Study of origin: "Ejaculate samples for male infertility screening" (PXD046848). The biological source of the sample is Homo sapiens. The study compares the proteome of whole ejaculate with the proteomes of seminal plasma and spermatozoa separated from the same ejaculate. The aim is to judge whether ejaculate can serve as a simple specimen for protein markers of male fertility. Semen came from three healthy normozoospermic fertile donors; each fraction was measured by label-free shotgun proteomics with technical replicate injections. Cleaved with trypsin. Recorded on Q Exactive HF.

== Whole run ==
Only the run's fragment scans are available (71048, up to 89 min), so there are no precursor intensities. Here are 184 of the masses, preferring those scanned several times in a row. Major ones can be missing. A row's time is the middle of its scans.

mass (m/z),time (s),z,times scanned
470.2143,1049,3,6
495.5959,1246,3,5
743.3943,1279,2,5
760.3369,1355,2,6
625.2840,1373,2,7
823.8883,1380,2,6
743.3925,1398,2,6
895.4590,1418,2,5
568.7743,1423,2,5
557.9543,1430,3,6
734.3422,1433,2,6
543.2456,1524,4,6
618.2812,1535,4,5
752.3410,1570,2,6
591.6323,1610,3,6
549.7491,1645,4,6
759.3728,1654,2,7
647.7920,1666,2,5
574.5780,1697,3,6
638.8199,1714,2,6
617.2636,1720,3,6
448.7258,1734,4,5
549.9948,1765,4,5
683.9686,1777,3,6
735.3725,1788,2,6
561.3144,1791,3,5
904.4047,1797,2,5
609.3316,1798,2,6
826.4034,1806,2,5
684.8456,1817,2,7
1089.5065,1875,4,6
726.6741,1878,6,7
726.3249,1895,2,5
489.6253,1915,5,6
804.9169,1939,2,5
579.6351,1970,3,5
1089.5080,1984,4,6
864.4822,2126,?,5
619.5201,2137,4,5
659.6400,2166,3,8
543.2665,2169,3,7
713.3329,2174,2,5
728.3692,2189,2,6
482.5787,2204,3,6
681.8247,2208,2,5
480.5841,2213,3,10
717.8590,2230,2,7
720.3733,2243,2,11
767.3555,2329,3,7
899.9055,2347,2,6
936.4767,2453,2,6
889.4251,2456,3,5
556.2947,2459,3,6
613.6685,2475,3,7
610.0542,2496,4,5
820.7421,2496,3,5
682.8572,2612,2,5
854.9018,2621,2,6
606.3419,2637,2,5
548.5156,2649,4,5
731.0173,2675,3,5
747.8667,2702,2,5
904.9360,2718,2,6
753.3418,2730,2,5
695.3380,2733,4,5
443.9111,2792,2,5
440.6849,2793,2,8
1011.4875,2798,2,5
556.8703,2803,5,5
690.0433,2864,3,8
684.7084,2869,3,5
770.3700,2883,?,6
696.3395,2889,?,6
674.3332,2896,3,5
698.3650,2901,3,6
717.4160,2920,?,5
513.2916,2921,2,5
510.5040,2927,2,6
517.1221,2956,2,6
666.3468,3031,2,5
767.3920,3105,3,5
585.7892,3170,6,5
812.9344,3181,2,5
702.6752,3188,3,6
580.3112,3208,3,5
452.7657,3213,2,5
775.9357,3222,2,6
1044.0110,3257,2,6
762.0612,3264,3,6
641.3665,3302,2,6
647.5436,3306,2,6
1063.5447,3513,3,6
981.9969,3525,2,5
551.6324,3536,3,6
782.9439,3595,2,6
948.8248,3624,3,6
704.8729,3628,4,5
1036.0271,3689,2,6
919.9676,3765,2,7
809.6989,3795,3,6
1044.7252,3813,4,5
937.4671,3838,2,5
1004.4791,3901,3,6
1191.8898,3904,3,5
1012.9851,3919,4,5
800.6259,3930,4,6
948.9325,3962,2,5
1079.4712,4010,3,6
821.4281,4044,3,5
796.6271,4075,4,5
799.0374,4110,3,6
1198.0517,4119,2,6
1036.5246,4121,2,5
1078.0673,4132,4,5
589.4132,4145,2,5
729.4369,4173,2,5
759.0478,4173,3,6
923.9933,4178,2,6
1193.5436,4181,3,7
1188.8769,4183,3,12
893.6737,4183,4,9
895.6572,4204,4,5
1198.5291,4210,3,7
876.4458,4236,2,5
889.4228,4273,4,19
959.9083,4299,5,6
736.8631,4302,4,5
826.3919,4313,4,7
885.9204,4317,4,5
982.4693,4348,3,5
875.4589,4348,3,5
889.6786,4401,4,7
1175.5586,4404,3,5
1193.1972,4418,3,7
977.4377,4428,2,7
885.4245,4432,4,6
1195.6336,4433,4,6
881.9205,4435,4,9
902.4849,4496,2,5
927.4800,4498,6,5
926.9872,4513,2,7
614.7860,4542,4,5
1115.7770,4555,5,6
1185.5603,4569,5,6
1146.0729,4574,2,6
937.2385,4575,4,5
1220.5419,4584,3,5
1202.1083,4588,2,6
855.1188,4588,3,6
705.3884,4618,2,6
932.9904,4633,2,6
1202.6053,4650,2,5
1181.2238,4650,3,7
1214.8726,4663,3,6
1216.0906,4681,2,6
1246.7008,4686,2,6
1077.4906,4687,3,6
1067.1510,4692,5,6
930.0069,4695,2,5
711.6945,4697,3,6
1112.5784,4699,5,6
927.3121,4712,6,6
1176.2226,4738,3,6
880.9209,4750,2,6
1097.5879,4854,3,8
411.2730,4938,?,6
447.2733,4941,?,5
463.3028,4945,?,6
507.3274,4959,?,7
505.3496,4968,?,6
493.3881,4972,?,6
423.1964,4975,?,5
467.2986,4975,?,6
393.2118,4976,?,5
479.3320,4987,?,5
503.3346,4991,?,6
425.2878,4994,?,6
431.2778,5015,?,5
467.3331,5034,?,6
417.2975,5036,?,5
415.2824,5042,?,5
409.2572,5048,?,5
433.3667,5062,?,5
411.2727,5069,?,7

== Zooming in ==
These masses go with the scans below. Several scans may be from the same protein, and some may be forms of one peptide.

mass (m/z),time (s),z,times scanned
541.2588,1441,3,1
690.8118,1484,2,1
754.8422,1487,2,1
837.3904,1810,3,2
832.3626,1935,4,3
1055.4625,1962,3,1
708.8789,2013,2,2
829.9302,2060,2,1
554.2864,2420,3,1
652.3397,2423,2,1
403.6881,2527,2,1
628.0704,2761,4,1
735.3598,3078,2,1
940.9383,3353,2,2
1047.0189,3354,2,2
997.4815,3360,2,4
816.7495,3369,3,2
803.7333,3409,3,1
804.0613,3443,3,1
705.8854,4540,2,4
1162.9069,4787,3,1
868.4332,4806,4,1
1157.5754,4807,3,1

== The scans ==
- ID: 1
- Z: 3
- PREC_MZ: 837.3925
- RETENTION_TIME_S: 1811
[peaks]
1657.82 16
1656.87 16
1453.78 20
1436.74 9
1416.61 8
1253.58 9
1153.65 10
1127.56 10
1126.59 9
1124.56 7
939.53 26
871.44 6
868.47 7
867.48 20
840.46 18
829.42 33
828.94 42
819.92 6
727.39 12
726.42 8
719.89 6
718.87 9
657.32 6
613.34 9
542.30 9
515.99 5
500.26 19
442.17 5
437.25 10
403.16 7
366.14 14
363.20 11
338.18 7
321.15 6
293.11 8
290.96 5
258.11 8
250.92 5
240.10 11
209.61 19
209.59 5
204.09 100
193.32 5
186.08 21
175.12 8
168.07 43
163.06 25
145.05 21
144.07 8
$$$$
First choice: GN(+1054.37)ETIVNLIHSTR with an M+2 precursor
P(correct): 90%
Alternatives: nothing close
Explained peaks: [(175.12, "y1+"), (363.20, "y3+"), (500.26, "y4+"), (613.34, "y5+"), (726.42, "y6+"), (840.46, "y7+"), (939.53, "y8+"), (1153.65, "y10+"), (144.07, "oxonium HexNAc fragment"), (168.07, "oxonium HexNAc-2H2O"), (186.08, "oxonium HexNAc-H2O"), (204.09, "oxonium HexNAc"), (366.14, "oxonium HexHexNAc"), (727.39, "Y0++"), (828.94, "Y1++"), (1453.78, "Y0+")]

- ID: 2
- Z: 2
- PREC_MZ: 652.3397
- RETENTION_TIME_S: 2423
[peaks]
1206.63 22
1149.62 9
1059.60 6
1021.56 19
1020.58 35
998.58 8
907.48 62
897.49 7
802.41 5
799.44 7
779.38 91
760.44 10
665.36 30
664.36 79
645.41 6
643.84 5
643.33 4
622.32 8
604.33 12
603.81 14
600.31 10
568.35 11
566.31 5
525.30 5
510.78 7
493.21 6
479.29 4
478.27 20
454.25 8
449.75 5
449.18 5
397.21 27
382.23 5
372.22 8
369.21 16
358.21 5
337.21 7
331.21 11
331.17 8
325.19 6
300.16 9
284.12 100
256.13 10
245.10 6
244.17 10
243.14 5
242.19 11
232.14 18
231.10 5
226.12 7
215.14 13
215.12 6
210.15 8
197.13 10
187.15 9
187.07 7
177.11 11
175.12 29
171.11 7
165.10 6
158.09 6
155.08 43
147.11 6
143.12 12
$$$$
First choice: PGELKDWFVGR
P(correct): 99%
Alternatives: nothing close
Explained peaks: [(175.12, "y1+"), (232.14, "y2+"), (331.21, "y3+"), (478.27, "y4+"), (664.36, "y5+"), (779.38, "y6+"), (907.48, "y7+"), (454.25, "y7++"), (1020.58, "y8+"), (510.78, "y8++"), (1149.62, "y9+"), (1206.63, "y10+"), (603.81, "y10++"), (155.08, "b2+"), (284.12, "b3+"), (397.21, "b4+"), (525.30, "b5+"), (158.09, "y1-NH3+"), (215.12, "y2-NH3+"), (566.31, "y9-H2O++"), (622.32, "b6-H2O+"), (256.13, "a3+"), (369.21, "a4+"), (643.33, "precursor-H2O++"), (643.84, "precursor-NH3++"), (187.07, "GE internal"), (242.19, "LK internal"), (300.16, "GEL internal"), (449.18, "DWF internal")]

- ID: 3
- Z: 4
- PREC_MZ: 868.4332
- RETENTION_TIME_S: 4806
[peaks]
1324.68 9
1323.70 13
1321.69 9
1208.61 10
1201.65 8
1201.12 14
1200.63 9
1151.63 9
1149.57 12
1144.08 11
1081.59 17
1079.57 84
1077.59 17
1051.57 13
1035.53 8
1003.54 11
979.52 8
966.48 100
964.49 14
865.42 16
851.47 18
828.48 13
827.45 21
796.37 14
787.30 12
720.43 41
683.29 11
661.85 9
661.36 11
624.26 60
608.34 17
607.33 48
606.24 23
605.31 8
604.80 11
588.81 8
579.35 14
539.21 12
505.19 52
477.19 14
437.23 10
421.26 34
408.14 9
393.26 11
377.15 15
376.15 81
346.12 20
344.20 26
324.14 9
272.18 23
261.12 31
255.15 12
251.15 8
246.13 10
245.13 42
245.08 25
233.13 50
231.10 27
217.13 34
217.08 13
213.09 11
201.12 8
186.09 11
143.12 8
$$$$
First choice: AVIHWIMDIPFVLSANLHGGDLVANYPYDET
P(correct): 90%
Alternatives: nothing close
Explained peaks: [(624.26, "y5+"), (787.30, "y6+"), (421.26, "b4+"), (607.33, "b5+"), (720.43, "b6+"), (851.47, "b7+"), (966.48, "b8+"), (1079.57, "b9+"), (588.81, "b10++"), (1323.70, "b11+"), (1144.08, "b21++"), (1200.63, "b22++"), (231.10, "y2-H2O+"), (346.12, "y3-H2O+"), (606.24, "y5-H2O+"), (1077.59, "b20-H2O++"), (143.12, "a2+"), (393.26, "a4+"), (1051.57, "a9+"), (344.20, "PFV internal"), (376.15, "PYD internal"), (437.23, "IHW internal"), (505.19, "PYDE internal"), (539.21, "YPYD internal")]

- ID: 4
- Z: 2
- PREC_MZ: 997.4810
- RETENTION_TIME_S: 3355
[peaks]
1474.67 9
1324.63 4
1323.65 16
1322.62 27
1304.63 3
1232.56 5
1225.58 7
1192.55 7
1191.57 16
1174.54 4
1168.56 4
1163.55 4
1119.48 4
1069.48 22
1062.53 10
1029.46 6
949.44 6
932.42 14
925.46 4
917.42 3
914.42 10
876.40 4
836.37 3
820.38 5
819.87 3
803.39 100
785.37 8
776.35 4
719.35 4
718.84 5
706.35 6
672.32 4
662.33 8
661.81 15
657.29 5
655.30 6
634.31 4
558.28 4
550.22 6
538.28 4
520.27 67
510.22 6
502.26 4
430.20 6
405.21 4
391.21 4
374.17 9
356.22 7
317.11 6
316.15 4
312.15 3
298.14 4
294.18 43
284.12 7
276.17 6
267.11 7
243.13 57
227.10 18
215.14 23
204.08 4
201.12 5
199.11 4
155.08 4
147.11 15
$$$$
First choice: IELSDNPGVHEPGEPEFK
P(correct): 99%
Alternatives: nothing close
Explained peaks: [(147.11, "y1+"), (294.18, "y2+"), (520.27, "y4+"), (706.35, "y6+"), (803.39, "y7+"), (932.42, "y8+"), (1069.48, "y9+"), (1168.56, "y10+"), (1225.58, "y11+"), (1322.62, "y12+"), (661.81, "y12++"), (718.84, "y13++"), (776.35, "y14++"), (819.87, "y15++"), (876.40, "y16++"), (243.13, "b2+"), (356.22, "b3+"), (558.28, "b5+"), (672.32, "b6+"), (925.46, "b9+"), (1062.53, "b10+"), (1191.57, "b11+"), (1474.67, "b14+"), (405.21, "y3-H2O+"), (502.26, "y4-H2O+"), (914.42, "y8-H2O+"), (1304.63, "y12-H2O+"), (655.30, "b6-NH3+"), (1174.54, "b11-NH3+"), (215.14, "a2+"), (155.08, "PG internal"), (199.11, "EP-CO internal"), (201.12, "LS internal"), (227.10, "EP internal"), (267.11, "HE internal"), (284.12, "EPG internal"), (317.11, "SDN internal"), (374.17, "PEF internal"), (391.21, "PGVH internal"), (657.29, "PGEPEF internal")]

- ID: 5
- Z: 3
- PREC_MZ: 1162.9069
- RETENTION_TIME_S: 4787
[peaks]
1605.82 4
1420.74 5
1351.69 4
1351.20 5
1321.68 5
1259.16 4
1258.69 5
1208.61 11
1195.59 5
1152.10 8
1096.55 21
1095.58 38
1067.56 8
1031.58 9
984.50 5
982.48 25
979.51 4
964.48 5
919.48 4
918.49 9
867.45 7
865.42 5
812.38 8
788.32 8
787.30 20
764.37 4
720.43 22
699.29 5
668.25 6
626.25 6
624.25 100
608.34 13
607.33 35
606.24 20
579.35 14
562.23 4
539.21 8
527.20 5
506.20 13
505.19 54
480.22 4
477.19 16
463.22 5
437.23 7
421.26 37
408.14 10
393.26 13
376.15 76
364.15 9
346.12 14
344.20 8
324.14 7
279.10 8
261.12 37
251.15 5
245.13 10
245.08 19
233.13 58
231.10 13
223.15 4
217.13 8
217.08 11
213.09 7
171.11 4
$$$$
Against scan 3, this peptide measures about 16.00 Da heavier. Shared peaks include that scan's b4+, b5+, b6+, y5+ and y6+. Moved by the same mass, divided by the ion's charge: scan 3's b7+ to 867.45, b8+ to 982.48, b9+ to 1095.58, b21++ to 1152.10, b22++ to 1208.61.
First choice: AVIHWIM(+15.99)DIPFVLSANLHGGDLVANYPYDET
P(correct): 90%
Alternatives: nothing close
Explained peaks: [(527.20, "y4+"), (624.25, "y5+"), (787.30, "y6+"), (171.11, "b2+"), (421.26, "b4+"), (607.33, "b5+"), (720.43, "b6+"), (867.45, "b7+"), (982.48, "b8+"), (1095.58, "b9+"), (1152.10, "b21++"), (1208.61, "b22++"), (231.10, "y2-H2O+"), (346.12, "y3-H2O+"), (606.24, "y5-H2O+"), (918.49, "b8-CH4SO+"), (964.48, "b8-H2O+"), (1321.68, "b11-H2O+"), (1420.74, "b12-H2O+"), (393.26, "a4+"), (217.08, "DE-CO internal"), (217.13, "PF-CO internal"), (223.15, "IH-CO internal"), (233.13, "YP-CO internal"), (245.08, "DE internal"), (245.13, "PF internal"), (251.15, "IH internal"), (261.12, "YP internal"), (279.10, "YD internal"), (324.14, "HW internal"), (344.20, "PFV internal"), (376.15, "IM(+15.99)D internal"), (408.14, "YDE internal"), (437.23, "IHW internal"), (505.19, "PYDE internal"), (539.21, "YPYD internal"), (562.23, "WIM(+15.99)D internal")]

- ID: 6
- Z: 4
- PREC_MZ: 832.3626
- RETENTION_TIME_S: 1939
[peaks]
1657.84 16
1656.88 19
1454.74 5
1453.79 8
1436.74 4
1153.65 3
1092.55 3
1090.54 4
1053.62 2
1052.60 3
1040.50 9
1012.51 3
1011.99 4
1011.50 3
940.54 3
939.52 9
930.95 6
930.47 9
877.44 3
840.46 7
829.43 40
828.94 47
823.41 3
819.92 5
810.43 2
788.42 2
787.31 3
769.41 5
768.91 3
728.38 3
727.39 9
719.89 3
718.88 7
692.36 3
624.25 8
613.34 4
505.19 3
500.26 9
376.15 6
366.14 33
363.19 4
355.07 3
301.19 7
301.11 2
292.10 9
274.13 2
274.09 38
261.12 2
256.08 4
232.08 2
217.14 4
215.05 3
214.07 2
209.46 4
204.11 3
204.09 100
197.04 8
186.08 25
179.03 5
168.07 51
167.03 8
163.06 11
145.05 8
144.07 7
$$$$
First choice: GN(+1872.65)ETIVNLIHSTR
P(correct): 90%
Alternatives: nothing close
Explained peaks: [(363.19, "y3+"), (500.26, "y4+"), (613.34, "y5+"), (840.46, "y7+"), (1153.65, "y10+"), (301.11, "b3+"), (144.07, "oxonium HexNAc fragment"), (168.07, "oxonium HexNAc-2H2O"), (186.08, "oxonium HexNAc-H2O"), (204.09, "oxonium HexNAc"), (274.09, "oxonium NeuAc-H2O"), (292.10, "oxonium NeuAc"), (366.14, "oxonium HexHexNAc"), (727.39, "Y0++"), (828.94, "Y1++"), (930.47, "Y2++"), (1011.50, "Y3++"), (1453.79, "Y0+"), (1656.88, "Y1+")]

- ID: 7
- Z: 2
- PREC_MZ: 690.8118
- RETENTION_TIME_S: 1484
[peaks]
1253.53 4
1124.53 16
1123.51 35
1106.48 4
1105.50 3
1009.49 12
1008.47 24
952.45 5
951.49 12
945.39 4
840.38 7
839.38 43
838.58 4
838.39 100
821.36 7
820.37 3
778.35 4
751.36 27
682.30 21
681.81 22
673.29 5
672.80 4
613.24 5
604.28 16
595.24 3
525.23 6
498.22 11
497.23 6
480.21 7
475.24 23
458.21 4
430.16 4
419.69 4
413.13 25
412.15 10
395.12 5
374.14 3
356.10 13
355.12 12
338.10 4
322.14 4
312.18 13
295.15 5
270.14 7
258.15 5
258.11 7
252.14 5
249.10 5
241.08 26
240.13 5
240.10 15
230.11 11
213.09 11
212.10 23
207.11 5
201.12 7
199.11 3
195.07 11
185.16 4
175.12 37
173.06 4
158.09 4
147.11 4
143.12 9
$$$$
First choice: QEDGISFEYHR
P(correct): 99%
Alternatives: nothing close
Explained peaks: [(175.12, "y1+"), (312.18, "y2+"), (475.24, "y3+"), (604.28, "y4+"), (751.36, "y5+"), (838.39, "y6+"), (419.69, "y6++"), (1123.51, "y9+"), (258.11, "b2+"), (430.16, "b4+"), (158.09, "y1-NH3+"), (295.15, "y2-NH3+"), (458.21, "y3-NH3+"), (820.37, "y6-H2O+"), (821.36, "y6-NH3+"), (1105.50, "y9-H2O+"), (1106.48, "y9-NH3+"), (240.10, "b2-H2O+"), (241.08, "b2-NH3+"), (355.12, "b3-H2O+"), (356.10, "b3-NH3+"), (412.15, "b4-H2O+"), (413.13, "b4-NH3+"), (525.23, "b5-H2O+"), (613.24, "b6-NH3+"), (595.24, "b10-NH3++"), (230.11, "a2+"), (681.81, "precursor-H2O++"), (682.30, "precursor-NH3++"), (173.06, "DG internal"), (201.12, "IS internal"), (240.13, "GIS-H2O internal"), (258.15, "GIS internal")]

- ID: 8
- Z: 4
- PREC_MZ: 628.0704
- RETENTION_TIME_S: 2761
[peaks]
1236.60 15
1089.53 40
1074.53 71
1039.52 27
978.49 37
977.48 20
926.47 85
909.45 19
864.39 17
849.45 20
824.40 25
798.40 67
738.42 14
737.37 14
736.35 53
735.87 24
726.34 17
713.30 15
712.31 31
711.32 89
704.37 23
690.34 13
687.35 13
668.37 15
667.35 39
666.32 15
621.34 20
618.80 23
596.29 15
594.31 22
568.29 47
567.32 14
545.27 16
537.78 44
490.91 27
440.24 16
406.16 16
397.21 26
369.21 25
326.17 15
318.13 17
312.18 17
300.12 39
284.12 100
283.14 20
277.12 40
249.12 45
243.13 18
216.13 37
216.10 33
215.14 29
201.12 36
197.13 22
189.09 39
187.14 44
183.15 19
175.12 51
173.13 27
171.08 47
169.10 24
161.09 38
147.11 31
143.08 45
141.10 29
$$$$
First choice: SKPPQC(+57.02)LDIPADLPLC(+57.02)HTVGYK
P(correct): 90%
Alternatives: nothing close
Explained peaks: [(147.11, "y1+"), (567.32, "y5+"), (704.37, "y6+"), (864.39, "y7+"), (977.48, "y8+"), (1074.53, "y9+"), (537.78, "y9++"), (594.31, "y10++"), (687.35, "y12++"), (735.87, "y13++"), (490.91, "y13+++"), (216.13, "b2+"), (1039.52, "b9+"), (397.21, "b7-H2O++")]

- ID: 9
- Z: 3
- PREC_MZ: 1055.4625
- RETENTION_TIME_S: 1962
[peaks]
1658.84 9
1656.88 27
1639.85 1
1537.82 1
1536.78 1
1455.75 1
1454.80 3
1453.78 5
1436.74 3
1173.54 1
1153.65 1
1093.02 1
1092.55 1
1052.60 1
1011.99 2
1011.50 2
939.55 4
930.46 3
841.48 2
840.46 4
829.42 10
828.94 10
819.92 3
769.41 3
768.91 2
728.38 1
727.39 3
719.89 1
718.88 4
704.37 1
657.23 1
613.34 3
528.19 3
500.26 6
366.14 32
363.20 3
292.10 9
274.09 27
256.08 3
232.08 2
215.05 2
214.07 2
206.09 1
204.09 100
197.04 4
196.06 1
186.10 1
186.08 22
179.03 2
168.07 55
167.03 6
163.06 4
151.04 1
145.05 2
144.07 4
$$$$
First choice: GN(+1710.60)ETIVNLIHSTR
P(correct): 90%
Alternatives: nothing close
Explained peaks: [(363.20, "y3+"), (500.26, "y4+"), (613.34, "y5+"), (840.46, "y7+"), (939.55, "y8+"), (1153.65, "y10+"), (144.07, "oxonium HexNAc fragment"), (168.07, "oxonium HexNAc-2H2O"), (186.08, "oxonium HexNAc-H2O"), (204.09, "oxonium HexNAc"), (274.09, "oxonium NeuAc-H2O"), (292.10, "oxonium NeuAc"), (366.14, "oxonium HexHexNAc"), (528.19, "oxonium Hex2HexNAc"), (657.23, "oxonium HexHexNAcNeuAc"), (727.39, "Y0++"), (828.94, "Y1++"), (930.46, "Y2++"), (1011.50, "Y3++"), (1173.54, "Y5++"), (1453.78, "Y0+"), (1656.88, "Y1+")]

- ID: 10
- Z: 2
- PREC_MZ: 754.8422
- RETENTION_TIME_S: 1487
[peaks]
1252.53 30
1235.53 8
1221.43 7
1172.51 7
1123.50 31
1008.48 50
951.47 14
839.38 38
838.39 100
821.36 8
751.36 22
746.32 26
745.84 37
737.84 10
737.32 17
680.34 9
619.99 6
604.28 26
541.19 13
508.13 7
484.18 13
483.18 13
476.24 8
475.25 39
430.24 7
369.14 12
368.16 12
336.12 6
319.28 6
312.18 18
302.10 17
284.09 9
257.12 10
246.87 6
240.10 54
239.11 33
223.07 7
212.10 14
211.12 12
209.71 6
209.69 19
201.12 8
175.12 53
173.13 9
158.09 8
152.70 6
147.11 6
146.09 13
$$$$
Compared with scan 7, this peptide measures about 128.06 Da heavier. Shared peaks include scan 7's y1+, y2+, y3+, y4+, y5+, y6+ and y9+.
First choice: QQEDGISFEYHR
P(correct): 99%
Alternatives: nothing close
Explained peaks: [(175.12, "y1+"), (312.18, "y2+"), (475.25, "y3+"), (604.28, "y4+"), (751.36, "y5+"), (838.39, "y6+"), (951.47, "y7+"), (476.24, "y7++"), (1008.48, "y8+"), (1123.50, "y9+"), (257.12, "b2+"), (158.09, "y1-NH3+"), (821.36, "y6-NH3+"), (1235.53, "y10-NH3+"), (239.11, "b2-H2O+"), (240.10, "b2-NH3+"), (368.16, "b3-H2O+"), (369.14, "b3-NH3+"), (483.18, "b4-H2O+"), (484.18, "b4-NH3+"), (541.19, "b5-NH3+"), (745.84, "precursor-H2O++"), (746.32, "precursor-NH3++"), (173.13, "IS-CO internal"), (201.12, "IS internal"), (284.09, "EDG-H2O internal"), (302.10, "EDG internal")]

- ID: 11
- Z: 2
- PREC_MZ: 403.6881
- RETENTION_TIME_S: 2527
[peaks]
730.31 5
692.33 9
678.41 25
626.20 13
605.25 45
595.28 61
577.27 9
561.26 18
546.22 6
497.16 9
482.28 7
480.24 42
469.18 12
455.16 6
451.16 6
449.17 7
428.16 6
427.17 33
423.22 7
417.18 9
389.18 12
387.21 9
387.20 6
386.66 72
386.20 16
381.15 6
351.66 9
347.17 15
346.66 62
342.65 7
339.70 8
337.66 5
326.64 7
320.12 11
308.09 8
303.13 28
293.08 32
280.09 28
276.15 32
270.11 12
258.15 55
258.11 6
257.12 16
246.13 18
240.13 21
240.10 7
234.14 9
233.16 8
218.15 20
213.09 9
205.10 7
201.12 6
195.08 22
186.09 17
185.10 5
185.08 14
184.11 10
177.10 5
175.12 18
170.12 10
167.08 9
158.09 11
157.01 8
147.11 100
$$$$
First choice: NPDGFEK
P(correct): 99%
Alternatives: nothing close
Explained peaks: [(147.11, "y1+"), (276.15, "y2+"), (423.22, "y3+"), (480.24, "y4+"), (595.28, "y5+"), (692.33, "y6+"), (346.66, "y6++"), (258.15, "y2-H2O+"), (577.27, "y5-H2O+"), (337.66, "y6-H2O++"), (195.08, "b2-NH3+"), (184.11, "a2+"), (270.11, "PDG internal"), (320.12, "DGF internal"), (417.18, "PDGF internal"), (449.17, "DGFE internal"), (546.22, "PDGFE internal")]

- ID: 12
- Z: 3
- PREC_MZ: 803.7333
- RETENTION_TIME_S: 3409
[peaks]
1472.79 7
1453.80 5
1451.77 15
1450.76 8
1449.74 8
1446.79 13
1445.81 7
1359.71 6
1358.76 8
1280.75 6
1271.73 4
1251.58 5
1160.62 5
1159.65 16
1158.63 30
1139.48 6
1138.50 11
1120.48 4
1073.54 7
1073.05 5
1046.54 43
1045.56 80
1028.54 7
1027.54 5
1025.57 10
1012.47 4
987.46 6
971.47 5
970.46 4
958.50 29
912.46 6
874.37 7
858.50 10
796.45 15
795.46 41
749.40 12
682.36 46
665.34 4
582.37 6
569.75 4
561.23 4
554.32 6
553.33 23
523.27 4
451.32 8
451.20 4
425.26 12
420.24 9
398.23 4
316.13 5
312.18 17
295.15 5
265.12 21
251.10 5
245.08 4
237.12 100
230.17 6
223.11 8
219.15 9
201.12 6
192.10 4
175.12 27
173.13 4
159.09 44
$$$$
First choice: TYWEDNKNSLISYLEQIHR
P(correct): 99%
Alternatives: nothing close
Explained peaks: [(175.12, "y1+"), (312.18, "y2+"), (425.26, "y3+"), (553.33, "y4+"), (682.36, "y5+"), (795.46, "y6+"), (398.23, "y6++"), (958.50, "y7+"), (1045.56, "y8+"), (523.27, "y8++"), (1158.63, "y9+"), (1271.73, "y10+"), (1358.76, "y11+"), (1472.79, "y12+"), (1073.05, "y17++"), (265.12, "b2+"), (451.20, "b3+"), (1138.50, "b9+"), (569.75, "b9++"), (1251.58, "b10+"), (295.15, "y2-NH3+"), (665.34, "y5-NH3+"), (1027.54, "y8-H2O+"), (1028.54, "y8-NH3+"), (971.47, "y16-NH3++"), (1120.48, "b9-H2O+"), (561.23, "b9-NH3++"), (237.12, "a2+"), (245.08, "ED internal"), (251.10, "SY internal"), (316.13, "WE internal"), (159.09, "imm W")]

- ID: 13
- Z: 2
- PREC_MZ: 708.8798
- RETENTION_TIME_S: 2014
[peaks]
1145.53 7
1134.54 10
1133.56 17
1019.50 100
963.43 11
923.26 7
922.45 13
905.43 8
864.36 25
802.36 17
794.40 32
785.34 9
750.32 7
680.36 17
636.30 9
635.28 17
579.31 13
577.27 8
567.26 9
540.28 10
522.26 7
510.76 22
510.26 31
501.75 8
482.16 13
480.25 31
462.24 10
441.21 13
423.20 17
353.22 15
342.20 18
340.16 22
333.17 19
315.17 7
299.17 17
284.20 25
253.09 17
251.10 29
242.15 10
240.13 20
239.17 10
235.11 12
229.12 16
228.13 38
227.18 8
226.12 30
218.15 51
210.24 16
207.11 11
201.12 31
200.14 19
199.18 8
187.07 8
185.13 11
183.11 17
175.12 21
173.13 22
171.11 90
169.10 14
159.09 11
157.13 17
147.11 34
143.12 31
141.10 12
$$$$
First choice: VALNPQNTVFDAK
P(correct): 99%
Alternatives: nothing close
Explained peaks: [(147.11, "y1+"), (218.15, "y2+"), (333.17, "y3+"), (480.25, "y4+"), (579.31, "y5+"), (680.36, "y6+"), (794.40, "y7+"), (922.45, "y8+"), (1019.50, "y9+"), (510.26, "y9++"), (1133.56, "y10+"), (171.11, "b2+"), (284.20, "b3+"), (200.14, "y2-H2O+"), (201.12, "y2-NH3+"), (315.17, "y3-H2O+"), (462.24, "y4-H2O+"), (905.43, "y8-NH3+"), (501.75, "y9-NH3++"), (143.12, "a2+"), (157.13, "AL-CO internal"), (185.13, "AL internal"), (187.07, "DA internal"), (226.12, "PQ internal"), (228.13, "LN internal"), (299.17, "ALN internal"), (340.16, "NPQ internal"), (441.21, "PQNT internal"), (540.28, "PQNTV internal")]

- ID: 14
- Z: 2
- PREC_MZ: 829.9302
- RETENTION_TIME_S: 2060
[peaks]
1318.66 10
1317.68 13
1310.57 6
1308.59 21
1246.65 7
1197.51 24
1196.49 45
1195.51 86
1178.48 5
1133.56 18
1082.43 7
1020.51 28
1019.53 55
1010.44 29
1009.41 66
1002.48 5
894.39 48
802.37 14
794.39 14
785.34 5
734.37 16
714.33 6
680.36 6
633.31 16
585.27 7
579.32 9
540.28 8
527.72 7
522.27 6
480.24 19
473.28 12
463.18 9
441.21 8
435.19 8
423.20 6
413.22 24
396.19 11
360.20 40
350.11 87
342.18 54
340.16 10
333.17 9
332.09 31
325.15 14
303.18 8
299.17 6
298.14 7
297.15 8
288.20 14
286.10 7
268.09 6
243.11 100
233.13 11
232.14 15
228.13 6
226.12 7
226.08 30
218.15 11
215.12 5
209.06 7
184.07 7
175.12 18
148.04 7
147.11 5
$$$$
Relative to scan 13, this peptide measures about 242.10 Da heavier. The peaks in common include that scan's y1+, y2+, y3+, y4+, y5+, y6+, y7+ and y10+. Moved by the same mass: that scan's b2+ to 413.22 (b4+ here).
First choice: NQVALNPQNTVFDAK
P(correct): 99%
Alternatives: nothing close
Explained peaks: [(147.11, "y1+"), (218.15, "y2+"), (333.17, "y3+"), (480.24, "y4+"), (579.32, "y5+"), (680.36, "y6+"), (794.39, "y7+"), (1019.53, "y9+"), (1133.56, "y10+"), (1246.65, "y11+"), (1317.68, "y12+"), (243.11, "b2+"), (342.18, "b3+"), (413.22, "b4+"), (1002.48, "y9-NH3+"), (226.08, "b2-NH3+"), (325.15, "b3-NH3+"), (396.19, "b4-NH3+"), (215.12, "a2+"), (299.17, "QVA internal"), (340.16, "NPQ internal"), (540.28, "PQNTV internal")]
Apparently also in the isolation window: DSM(+15.99)IWDC(+57.02)TC(+57.02)IGAGR (2+, m/z 829.34): y1+ 175.12, y2+ 232.14, y3+ 303.18, b3+ 350.11, y4+ 360.20, y5+ 473.28, y6+ 633.31, y8+ 894.39

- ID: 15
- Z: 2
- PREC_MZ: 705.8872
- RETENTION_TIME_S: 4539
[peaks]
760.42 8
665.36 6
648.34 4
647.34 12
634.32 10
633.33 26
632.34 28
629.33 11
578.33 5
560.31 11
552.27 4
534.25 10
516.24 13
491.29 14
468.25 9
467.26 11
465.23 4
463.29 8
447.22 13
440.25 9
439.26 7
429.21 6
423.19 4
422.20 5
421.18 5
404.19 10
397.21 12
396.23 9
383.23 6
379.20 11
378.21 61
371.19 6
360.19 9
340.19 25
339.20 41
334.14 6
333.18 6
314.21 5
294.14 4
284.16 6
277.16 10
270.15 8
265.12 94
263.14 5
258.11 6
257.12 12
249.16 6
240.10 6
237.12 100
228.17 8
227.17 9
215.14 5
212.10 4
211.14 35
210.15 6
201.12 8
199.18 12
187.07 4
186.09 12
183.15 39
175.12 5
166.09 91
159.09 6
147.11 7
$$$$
First choice: no confident match

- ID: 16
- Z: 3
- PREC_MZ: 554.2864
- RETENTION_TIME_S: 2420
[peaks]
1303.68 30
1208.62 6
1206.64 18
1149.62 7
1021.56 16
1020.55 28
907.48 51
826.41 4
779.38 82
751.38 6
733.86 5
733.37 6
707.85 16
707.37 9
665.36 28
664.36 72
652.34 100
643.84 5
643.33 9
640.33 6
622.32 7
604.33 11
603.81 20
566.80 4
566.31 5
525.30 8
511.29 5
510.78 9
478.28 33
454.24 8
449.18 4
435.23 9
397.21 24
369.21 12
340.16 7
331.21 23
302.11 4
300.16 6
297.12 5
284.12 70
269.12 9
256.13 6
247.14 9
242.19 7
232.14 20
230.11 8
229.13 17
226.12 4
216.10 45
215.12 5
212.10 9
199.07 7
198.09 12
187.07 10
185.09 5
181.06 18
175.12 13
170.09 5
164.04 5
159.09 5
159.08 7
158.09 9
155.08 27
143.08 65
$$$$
Compared with scan 2, this peptide measures about 357.17 Da heavier. The peaks in common include scan 2's y5+, y6+, y7+, y7++, y8++, y9+, y10+ and y10++.
First choice: AASQPGELKDWFVGR
P(correct): 99%
Alternatives: nothing close
Explained peaks: [(175.12, "y1+"), (232.14, "y2+"), (331.21, "y3+"), (478.28, "y4+"), (664.36, "y5+"), (779.38, "y6+"), (907.48, "y7+"), (454.24, "y7++"), (1020.55, "y8+"), (510.78, "y8++"), (1149.62, "y9+"), (1206.64, "y10+"), (603.81, "y10++"), (1303.68, "y11+"), (652.34, "y11++"), (143.08, "b2+"), (230.11, "b3+"), (158.09, "y1-NH3+"), (215.12, "y2-NH3+"), (566.31, "y9-H2O++"), (566.80, "y9-NH3++"), (643.33, "y11-H2O++"), (643.84, "y11-NH3++"), (707.37, "y12-H2O++"), (707.85, "y12-NH3++"), (751.38, "y13-NH3++"), (212.10, "b3-H2O+"), (340.16, "b4-H2O+"), (155.08, "PG internal"), (159.08, "AS internal"), (187.07, "GE internal"), (198.09, "SQ-H2O internal"), (216.10, "SQ internal"), (226.12, "QP internal"), (242.19, "LK internal"), (284.12, "PGE internal"), (302.11, "DW internal"), (397.21, "PGEL internal"), (449.18, "DWF internal"), (525.30, "PGELK internal"), (640.33, "PGELKD internal"), (159.09, "imm W")]

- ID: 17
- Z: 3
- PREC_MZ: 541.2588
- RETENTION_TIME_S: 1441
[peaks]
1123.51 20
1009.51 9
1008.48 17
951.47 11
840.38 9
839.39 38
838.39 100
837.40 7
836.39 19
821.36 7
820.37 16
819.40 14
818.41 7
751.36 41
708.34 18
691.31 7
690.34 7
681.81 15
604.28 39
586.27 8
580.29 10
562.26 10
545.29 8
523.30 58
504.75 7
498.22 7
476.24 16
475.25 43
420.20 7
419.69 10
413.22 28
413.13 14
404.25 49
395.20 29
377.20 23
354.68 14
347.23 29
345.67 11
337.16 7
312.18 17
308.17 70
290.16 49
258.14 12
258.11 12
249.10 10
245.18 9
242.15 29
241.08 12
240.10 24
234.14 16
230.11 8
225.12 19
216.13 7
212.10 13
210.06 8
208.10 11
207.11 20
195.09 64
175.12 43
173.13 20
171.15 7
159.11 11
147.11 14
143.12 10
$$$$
Relative to scan 10, this peptide measures about 113.08 Da heavier. The peaks in common include scan 10's y3+, y4+, y5+, y6+, y7+, y7++, y8+ and y9+.
First choice: LQQEDGISFEYHR
P(correct): 99%
Alternatives: nothing close
Explained peaks: [(175.12, "y1+"), (312.18, "y2+"), (475.25, "y3+"), (604.28, "y4+"), (751.36, "y5+"), (838.39, "y6+"), (419.69, "y6++"), (951.47, "y7+"), (476.24, "y7++"), (1008.48, "y8+"), (504.75, "y8++"), (1123.51, "y9+"), (562.26, "y9++"), (242.15, "b2+"), (586.27, "y4-H2O+"), (820.37, "y6-H2O+"), (821.36, "y6-NH3+"), (681.81, "y11-H2O++"), (225.12, "b2-NH3+"), (258.14, "GIS internal")]

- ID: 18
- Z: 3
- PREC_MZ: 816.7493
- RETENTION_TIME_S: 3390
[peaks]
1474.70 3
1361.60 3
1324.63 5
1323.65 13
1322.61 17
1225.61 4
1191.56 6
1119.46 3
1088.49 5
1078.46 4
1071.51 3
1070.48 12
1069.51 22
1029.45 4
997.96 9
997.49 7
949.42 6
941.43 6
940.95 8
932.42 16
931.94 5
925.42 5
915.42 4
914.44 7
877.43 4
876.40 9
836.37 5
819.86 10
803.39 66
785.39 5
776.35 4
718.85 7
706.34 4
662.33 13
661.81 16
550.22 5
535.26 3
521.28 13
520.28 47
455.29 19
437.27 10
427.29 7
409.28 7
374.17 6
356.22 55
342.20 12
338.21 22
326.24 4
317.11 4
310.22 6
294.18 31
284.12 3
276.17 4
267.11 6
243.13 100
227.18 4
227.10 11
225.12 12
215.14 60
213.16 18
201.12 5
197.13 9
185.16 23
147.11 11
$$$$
Relative to scan 4, this peptide measures about 454.28 Da heavier. Shared peaks include that scan's y8+, y11+, y12+, y12++, y13++, y14++, y15++ and y16++.
First choice: ELLVIELSDNPGVHEPGEPEFK
P(correct): 99%
Alternatives: nothing close
Explained peaks: [(147.11, "y1+"), (294.18, "y2+"), (520.28, "y4+"), (706.34, "y6+"), (803.39, "y7+"), (932.42, "y8+"), (1069.51, "y9+"), (535.26, "y9++"), (1225.61, "y11+"), (1322.61, "y12+"), (661.81, "y12++"), (718.85, "y13++"), (776.35, "y14++"), (819.86, "y15++"), (876.40, "y16++"), (940.95, "y17++"), (997.49, "y18++"), (243.13, "b2+"), (356.22, "b3+"), (455.29, "b4+"), (785.39, "y7-H2O+"), (914.44, "y8-H2O+"), (915.42, "y8-NH3+"), (931.94, "y17-H2O++"), (225.12, "b2-H2O+"), (338.21, "b3-H2O+"), (437.27, "b4-H2O+"), (215.14, "a2+"), (427.29, "a4+"), (185.16, "LV-CO internal"), (201.12, "LS internal"), (213.16, "LV internal"), (227.18, "LL internal"), (267.11, "HE internal"), (284.12, "EPG internal"), (317.11, "SDN internal"), (326.24, "LLV internal"), (342.20, "VIE internal"), (374.17, "PEF internal")]

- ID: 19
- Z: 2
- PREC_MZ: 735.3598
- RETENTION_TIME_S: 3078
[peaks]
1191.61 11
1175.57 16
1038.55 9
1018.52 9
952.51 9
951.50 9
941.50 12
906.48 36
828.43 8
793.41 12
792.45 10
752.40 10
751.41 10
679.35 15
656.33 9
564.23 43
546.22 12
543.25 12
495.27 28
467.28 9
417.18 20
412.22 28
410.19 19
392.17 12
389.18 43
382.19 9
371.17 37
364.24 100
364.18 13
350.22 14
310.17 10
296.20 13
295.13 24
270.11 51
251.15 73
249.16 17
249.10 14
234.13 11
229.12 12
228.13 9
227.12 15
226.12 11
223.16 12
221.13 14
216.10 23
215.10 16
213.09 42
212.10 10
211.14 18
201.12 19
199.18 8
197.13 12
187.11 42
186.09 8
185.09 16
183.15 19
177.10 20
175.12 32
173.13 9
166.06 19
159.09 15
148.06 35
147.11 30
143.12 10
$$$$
First choice: IHIMPSLNPDGFE
P(correct): 99%
Alternatives: nothing close
Explained peaks: [(148.06, "y1+"), (295.13, "y2+"), (564.23, "y5+"), (251.15, "b2+"), (364.24, "b3+"), (495.27, "b4+"), (679.35, "b6+"), (792.45, "b7+"), (906.48, "b8+"), (1175.57, "b11+"), (546.22, "y5-H2O+"), (223.16, "a2+"), (270.11, "PDG internal"), (382.19, "HIM internal"), (412.22, "PSLN internal"), (417.18, "PDGF internal")]

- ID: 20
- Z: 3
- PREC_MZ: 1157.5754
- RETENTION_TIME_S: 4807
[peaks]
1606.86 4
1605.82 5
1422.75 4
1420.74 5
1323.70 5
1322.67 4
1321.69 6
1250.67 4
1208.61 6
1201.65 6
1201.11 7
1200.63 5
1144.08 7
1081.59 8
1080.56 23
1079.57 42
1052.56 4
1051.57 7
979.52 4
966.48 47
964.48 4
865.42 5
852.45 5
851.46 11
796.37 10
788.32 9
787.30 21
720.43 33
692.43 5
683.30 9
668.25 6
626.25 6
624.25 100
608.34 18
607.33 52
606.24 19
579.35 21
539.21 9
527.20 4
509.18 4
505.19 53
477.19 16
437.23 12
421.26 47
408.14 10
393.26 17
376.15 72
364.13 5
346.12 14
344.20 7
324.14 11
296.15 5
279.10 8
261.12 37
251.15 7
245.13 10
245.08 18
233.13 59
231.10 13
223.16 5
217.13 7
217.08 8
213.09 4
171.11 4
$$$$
The same neutral mass as scan 3, in a different charge state and at about the same time. The peaks in common include scan 3's b7+, b8+, b9+, b11+, b21++, b22++, y5+ and y6+.
First choice: AVIHWIMDIPFVLSANLHGGDLVANYPYDET
P(correct): 99%
Alternatives: nothing close
Explained peaks: [(364.13, "y3+"), (527.20, "y4+"), (624.25, "y5+"), (787.30, "y6+"), (171.11, "b2+"), (421.26, "b4+"), (607.33, "b5+"), (720.43, "b6+"), (851.46, "b7+"), (966.48, "b8+"), (1079.57, "b9+"), (1323.70, "b11+"), (1422.75, "b12+"), (1144.08, "b21++"), (1200.63, "b22++"), (231.10, "y2-H2O+"), (346.12, "y3-H2O+"), (509.18, "y4-H2O+"), (606.24, "y5-H2O+"), (393.26, "a4+"), (1051.57, "a9+"), (217.08, "DE-CO internal"), (217.13, "PF-CO internal"), (223.16, "IH-CO internal"), (233.13, "YP-CO internal"), (245.08, "DE internal"), (245.13, "PF internal"), (251.15, "IH internal"), (261.12, "YP internal"), (279.10, "YD internal"), (296.15, "HW-CO internal"), (324.14, "HW internal"), (344.20, "PFV internal"), (376.15, "PYD internal"), (408.14, "YDE internal"), (437.23, "IHW internal"), (505.19, "PYDE internal"), (539.21, "YPYD internal")]

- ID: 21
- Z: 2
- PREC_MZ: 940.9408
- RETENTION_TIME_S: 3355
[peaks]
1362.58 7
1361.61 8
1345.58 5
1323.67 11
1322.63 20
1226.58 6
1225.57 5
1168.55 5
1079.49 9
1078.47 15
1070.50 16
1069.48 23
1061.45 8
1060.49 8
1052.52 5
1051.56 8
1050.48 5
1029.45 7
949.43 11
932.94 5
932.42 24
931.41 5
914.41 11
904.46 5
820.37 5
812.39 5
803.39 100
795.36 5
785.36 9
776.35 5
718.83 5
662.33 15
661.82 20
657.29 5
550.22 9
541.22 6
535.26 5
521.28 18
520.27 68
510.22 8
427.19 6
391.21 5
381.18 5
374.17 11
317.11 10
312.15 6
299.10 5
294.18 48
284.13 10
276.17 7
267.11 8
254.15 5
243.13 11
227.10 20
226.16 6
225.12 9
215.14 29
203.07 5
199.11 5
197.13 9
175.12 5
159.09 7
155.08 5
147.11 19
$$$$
Relative to scan 4, the neutral mass is about 113.08 Da lighter. Recurring here: that scan's y8+, y9+, y10+, y11+, y12+, y12++, y13++ and y14++. Shifted by that mass: that scan's b3+ to 243.13 (b2+ here), b9+ to 812.39 (b8+ here), b10+ to 949.43 (b9+ here), b14+ to 1361.61 (b13+ here).
First choice: ELSDNPGVHEPGEPEFK
P(correct): 85%
Alternatives: EISDNPGVHEPGEPEFK - 15%
The sequence fits with Ile and with Leu.
Explained peaks under the best match: [(147.11, "y1+"), (294.18, "y2+"), (520.27, "y4+"), (803.39, "y7+"), (932.42, "y8+"), (1069.48, "y9+"), (535.26, "y9++"), (1168.55, "y10+"), (1225.57, "y11+"), (1322.63, "y12+"), (661.82, "y12++"), (718.83, "y13++"), (776.35, "y14++"), (243.13, "b2+"), (812.39, "b8+"), (949.43, "b9+"), (1078.47, "b10+"), (1361.61, "b13+"), (276.17, "y2-H2O+"), (785.36, "y7-H2O+"), (914.41, "y8-H2O+"), (225.12, "b2-H2O+"), (312.15, "b3-H2O+"), (427.19, "b4-H2O+"), (541.22, "b5-H2O+"), (795.36, "b8-NH3+"), (931.41, "b9-H2O+"), (1060.49, "b10-H2O+"), (1061.45, "b10-NH3+"), (215.14, "a2+"), (1050.48, "a10+"), (155.08, "PG internal"), (199.11, "EP-CO internal"), (203.07, "SD internal"), (227.10, "EP internal"), (254.15, "PGV internal"), (267.11, "HE internal"), (317.11, "SDN internal"), (381.18, "PGEP internal"), (1226.58, "y11+ 13C")]

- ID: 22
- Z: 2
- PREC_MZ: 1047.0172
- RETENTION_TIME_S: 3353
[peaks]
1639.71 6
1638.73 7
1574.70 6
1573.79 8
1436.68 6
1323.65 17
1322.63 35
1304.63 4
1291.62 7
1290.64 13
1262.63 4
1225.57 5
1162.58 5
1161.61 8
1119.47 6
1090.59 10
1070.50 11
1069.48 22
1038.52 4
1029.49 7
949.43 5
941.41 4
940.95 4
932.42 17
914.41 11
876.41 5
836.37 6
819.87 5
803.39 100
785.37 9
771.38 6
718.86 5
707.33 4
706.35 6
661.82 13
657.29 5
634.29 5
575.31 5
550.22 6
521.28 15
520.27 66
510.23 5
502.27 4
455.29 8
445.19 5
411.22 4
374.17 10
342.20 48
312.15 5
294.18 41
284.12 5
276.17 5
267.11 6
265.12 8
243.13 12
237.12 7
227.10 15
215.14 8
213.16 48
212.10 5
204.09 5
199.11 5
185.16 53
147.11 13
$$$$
Against scan 4, this peptide measures about 99.07 Da heavier. The peaks in common include that scan's y7+, y8+, y9+, y11+, y12+, y12++, y15++ and y16++. Moved by the same mass: that scan's b2+ to 342.20 (b3+ here), b3+ to 455.29 (b4+ here), b6+ to 771.38 (b7+ here), b10+ to 1161.61 (b11+ here), b11+ to 1290.64 (b12+ here).
First choice: VIELSDNPGVHEPGEPEFK
P(correct): 99%
Alternatives: nothing close
Explained peaks: [(147.11, "y1+"), (294.18, "y2+"), (520.27, "y4+"), (706.35, "y6+"), (803.39, "y7+"), (932.42, "y8+"), (1069.48, "y9+"), (1225.57, "y11+"), (1322.63, "y12+"), (661.82, "y12++"), (1436.68, "y13+"), (718.86, "y13++"), (1638.73, "y15+"), (819.87, "y15++"), (876.41, "y16++"), (940.95, "y17++"), (213.16, "b2+"), (342.20, "b3+"), (455.29, "b4+"), (771.38, "b7+"), (1161.61, "b11+"), (1290.64, "b12+"), (502.27, "y4-H2O+"), (785.37, "y7-H2O+"), (914.41, "y8-H2O+"), (1304.63, "y12-H2O+"), (185.16, "a2+"), (1262.63, "a12+"), (1038.52, "precursor-NH3++"), (199.11, "EP-CO internal"), (212.10, "NP internal"), (215.14, "IE-CO internal"), (227.10, "EP internal"), (243.13, "IE internal"), (267.11, "HE internal"), (284.12, "EPG internal"), (374.17, "PEF internal"), (445.19, "ELSD internal"), (657.29, "PGEPEF internal")]

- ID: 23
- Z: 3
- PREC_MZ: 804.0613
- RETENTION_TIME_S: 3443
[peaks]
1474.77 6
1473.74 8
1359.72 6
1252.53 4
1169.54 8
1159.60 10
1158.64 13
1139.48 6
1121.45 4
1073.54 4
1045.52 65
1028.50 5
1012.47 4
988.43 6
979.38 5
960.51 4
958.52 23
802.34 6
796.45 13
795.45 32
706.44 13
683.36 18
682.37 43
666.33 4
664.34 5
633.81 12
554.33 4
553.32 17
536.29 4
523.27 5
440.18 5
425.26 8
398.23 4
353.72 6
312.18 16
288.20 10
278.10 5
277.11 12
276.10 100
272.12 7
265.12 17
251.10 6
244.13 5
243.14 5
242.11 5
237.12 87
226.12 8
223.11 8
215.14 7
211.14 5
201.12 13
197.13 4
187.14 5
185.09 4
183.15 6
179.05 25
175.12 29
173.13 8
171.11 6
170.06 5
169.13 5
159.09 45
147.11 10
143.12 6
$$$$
First choice: TYWEDNKN(+0.98)SLISYLEQIHR
P(correct): 50%
Alternatives: TYWEDN(+0.98)KNSLISYLEQIHR - 35%
These differ only in where the modification sits.
Explained peaks under the best match: [(175.12, "y1+"), (312.18, "y2+"), (425.26, "y3+"), (553.32, "y4+"), (682.37, "y5+"), (795.45, "y6+"), (398.23, "y6++"), (958.52, "y7+"), (1045.52, "y8+"), (523.27, "y8++"), (1158.64, "y9+"), (1073.54, "y17++"), (265.12, "b2+"), (1139.48, "b9+"), (1252.53, "b10+"), (536.29, "y4-NH3+"), (664.34, "y5-H2O+"), (1028.50, "y8-NH3+"), (1121.45, "b9-H2O+"), (237.12, "a2+"), (173.13, "SL-CO internal"), (201.12, "SL internal"), (215.14, "LE-CO internal"), (223.11, "SY-CO internal"), (243.14, "LE internal"), (244.13, "KN(+0.98) internal"), (251.10, "SY internal"), (159.09, "imm W")]

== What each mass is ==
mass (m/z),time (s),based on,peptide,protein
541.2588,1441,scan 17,LQQEDGISFEYHR,CPE
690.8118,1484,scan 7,QEDGISFEYHR,CPE
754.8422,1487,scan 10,QQEDGISFEYHR,CPE
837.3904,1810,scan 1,GN(+1054.37)ETIVNLIHSTR with an M+2 precursor,CPE
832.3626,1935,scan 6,GN(+1872.65)ETIVNLIHSTR,CPE
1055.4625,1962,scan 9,GN(+1710.60)ETIVNLIHSTR,CPE
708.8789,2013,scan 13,VALNPQNTVFDAK,HSPA1A
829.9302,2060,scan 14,NQVALNPQNTVFDAK,HSPA1A
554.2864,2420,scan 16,AASQPGELKDWFVGR,CPE
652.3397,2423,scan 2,PGELKDWFVGR,CPE
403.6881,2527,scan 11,NPDGFEK,CPE
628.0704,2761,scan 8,SKPPQC(+57.02)LDIPADLPLC(+57.02)HTVGYK,SFRP5
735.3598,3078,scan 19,IHIMPSLNPDGFE,CPE
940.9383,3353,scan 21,ELSDNPGVHEPGEPEFK,CPE (or a close relative)
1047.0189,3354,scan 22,VIELSDNPGVHEPGEPEFK,CPE
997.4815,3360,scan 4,IELSDNPGVHEPGEPEFK,CPE
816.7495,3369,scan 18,ELLVIELSDNPGVHEPGEPEFK,CPE
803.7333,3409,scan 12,TYWEDNKNSLISYLEQIHR,CPE
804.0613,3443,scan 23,TYWEDNKN(+0.98)SLISYLEQIHR (site uncertain),CPE
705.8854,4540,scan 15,unknown,-
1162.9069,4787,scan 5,AVIHWIM(+15.99)DIPFVLSANLHGGDLVANYPYDET,CPE
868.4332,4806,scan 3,AVIHWIMDIPFVLSANLHGGDLVANYPYDET,CPE
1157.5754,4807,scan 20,AVIHWIMDIPFVLSANLHGGDLVANYPYDET,CPE

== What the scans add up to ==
- Scans 1, 2, 3, 4, 5, 6, 7, 9, 10, 11, 12, 16, 17, 18, 19, 20, 21, 22 and 23: 14 peptides of Carboxypeptidase E (CPE, P16870). These scans cover residues 43-55, 87-108, 138-179, 231-261 and 356-374 of its 476 residues. 1 of the peptides could also come from a close relative.
- Scans 13 and 14: 2 peptides of Heat shock 70 kDa protein 1A (HSPA1A, P0DMV8). These scans cover residues 57-71 of its 641 residues.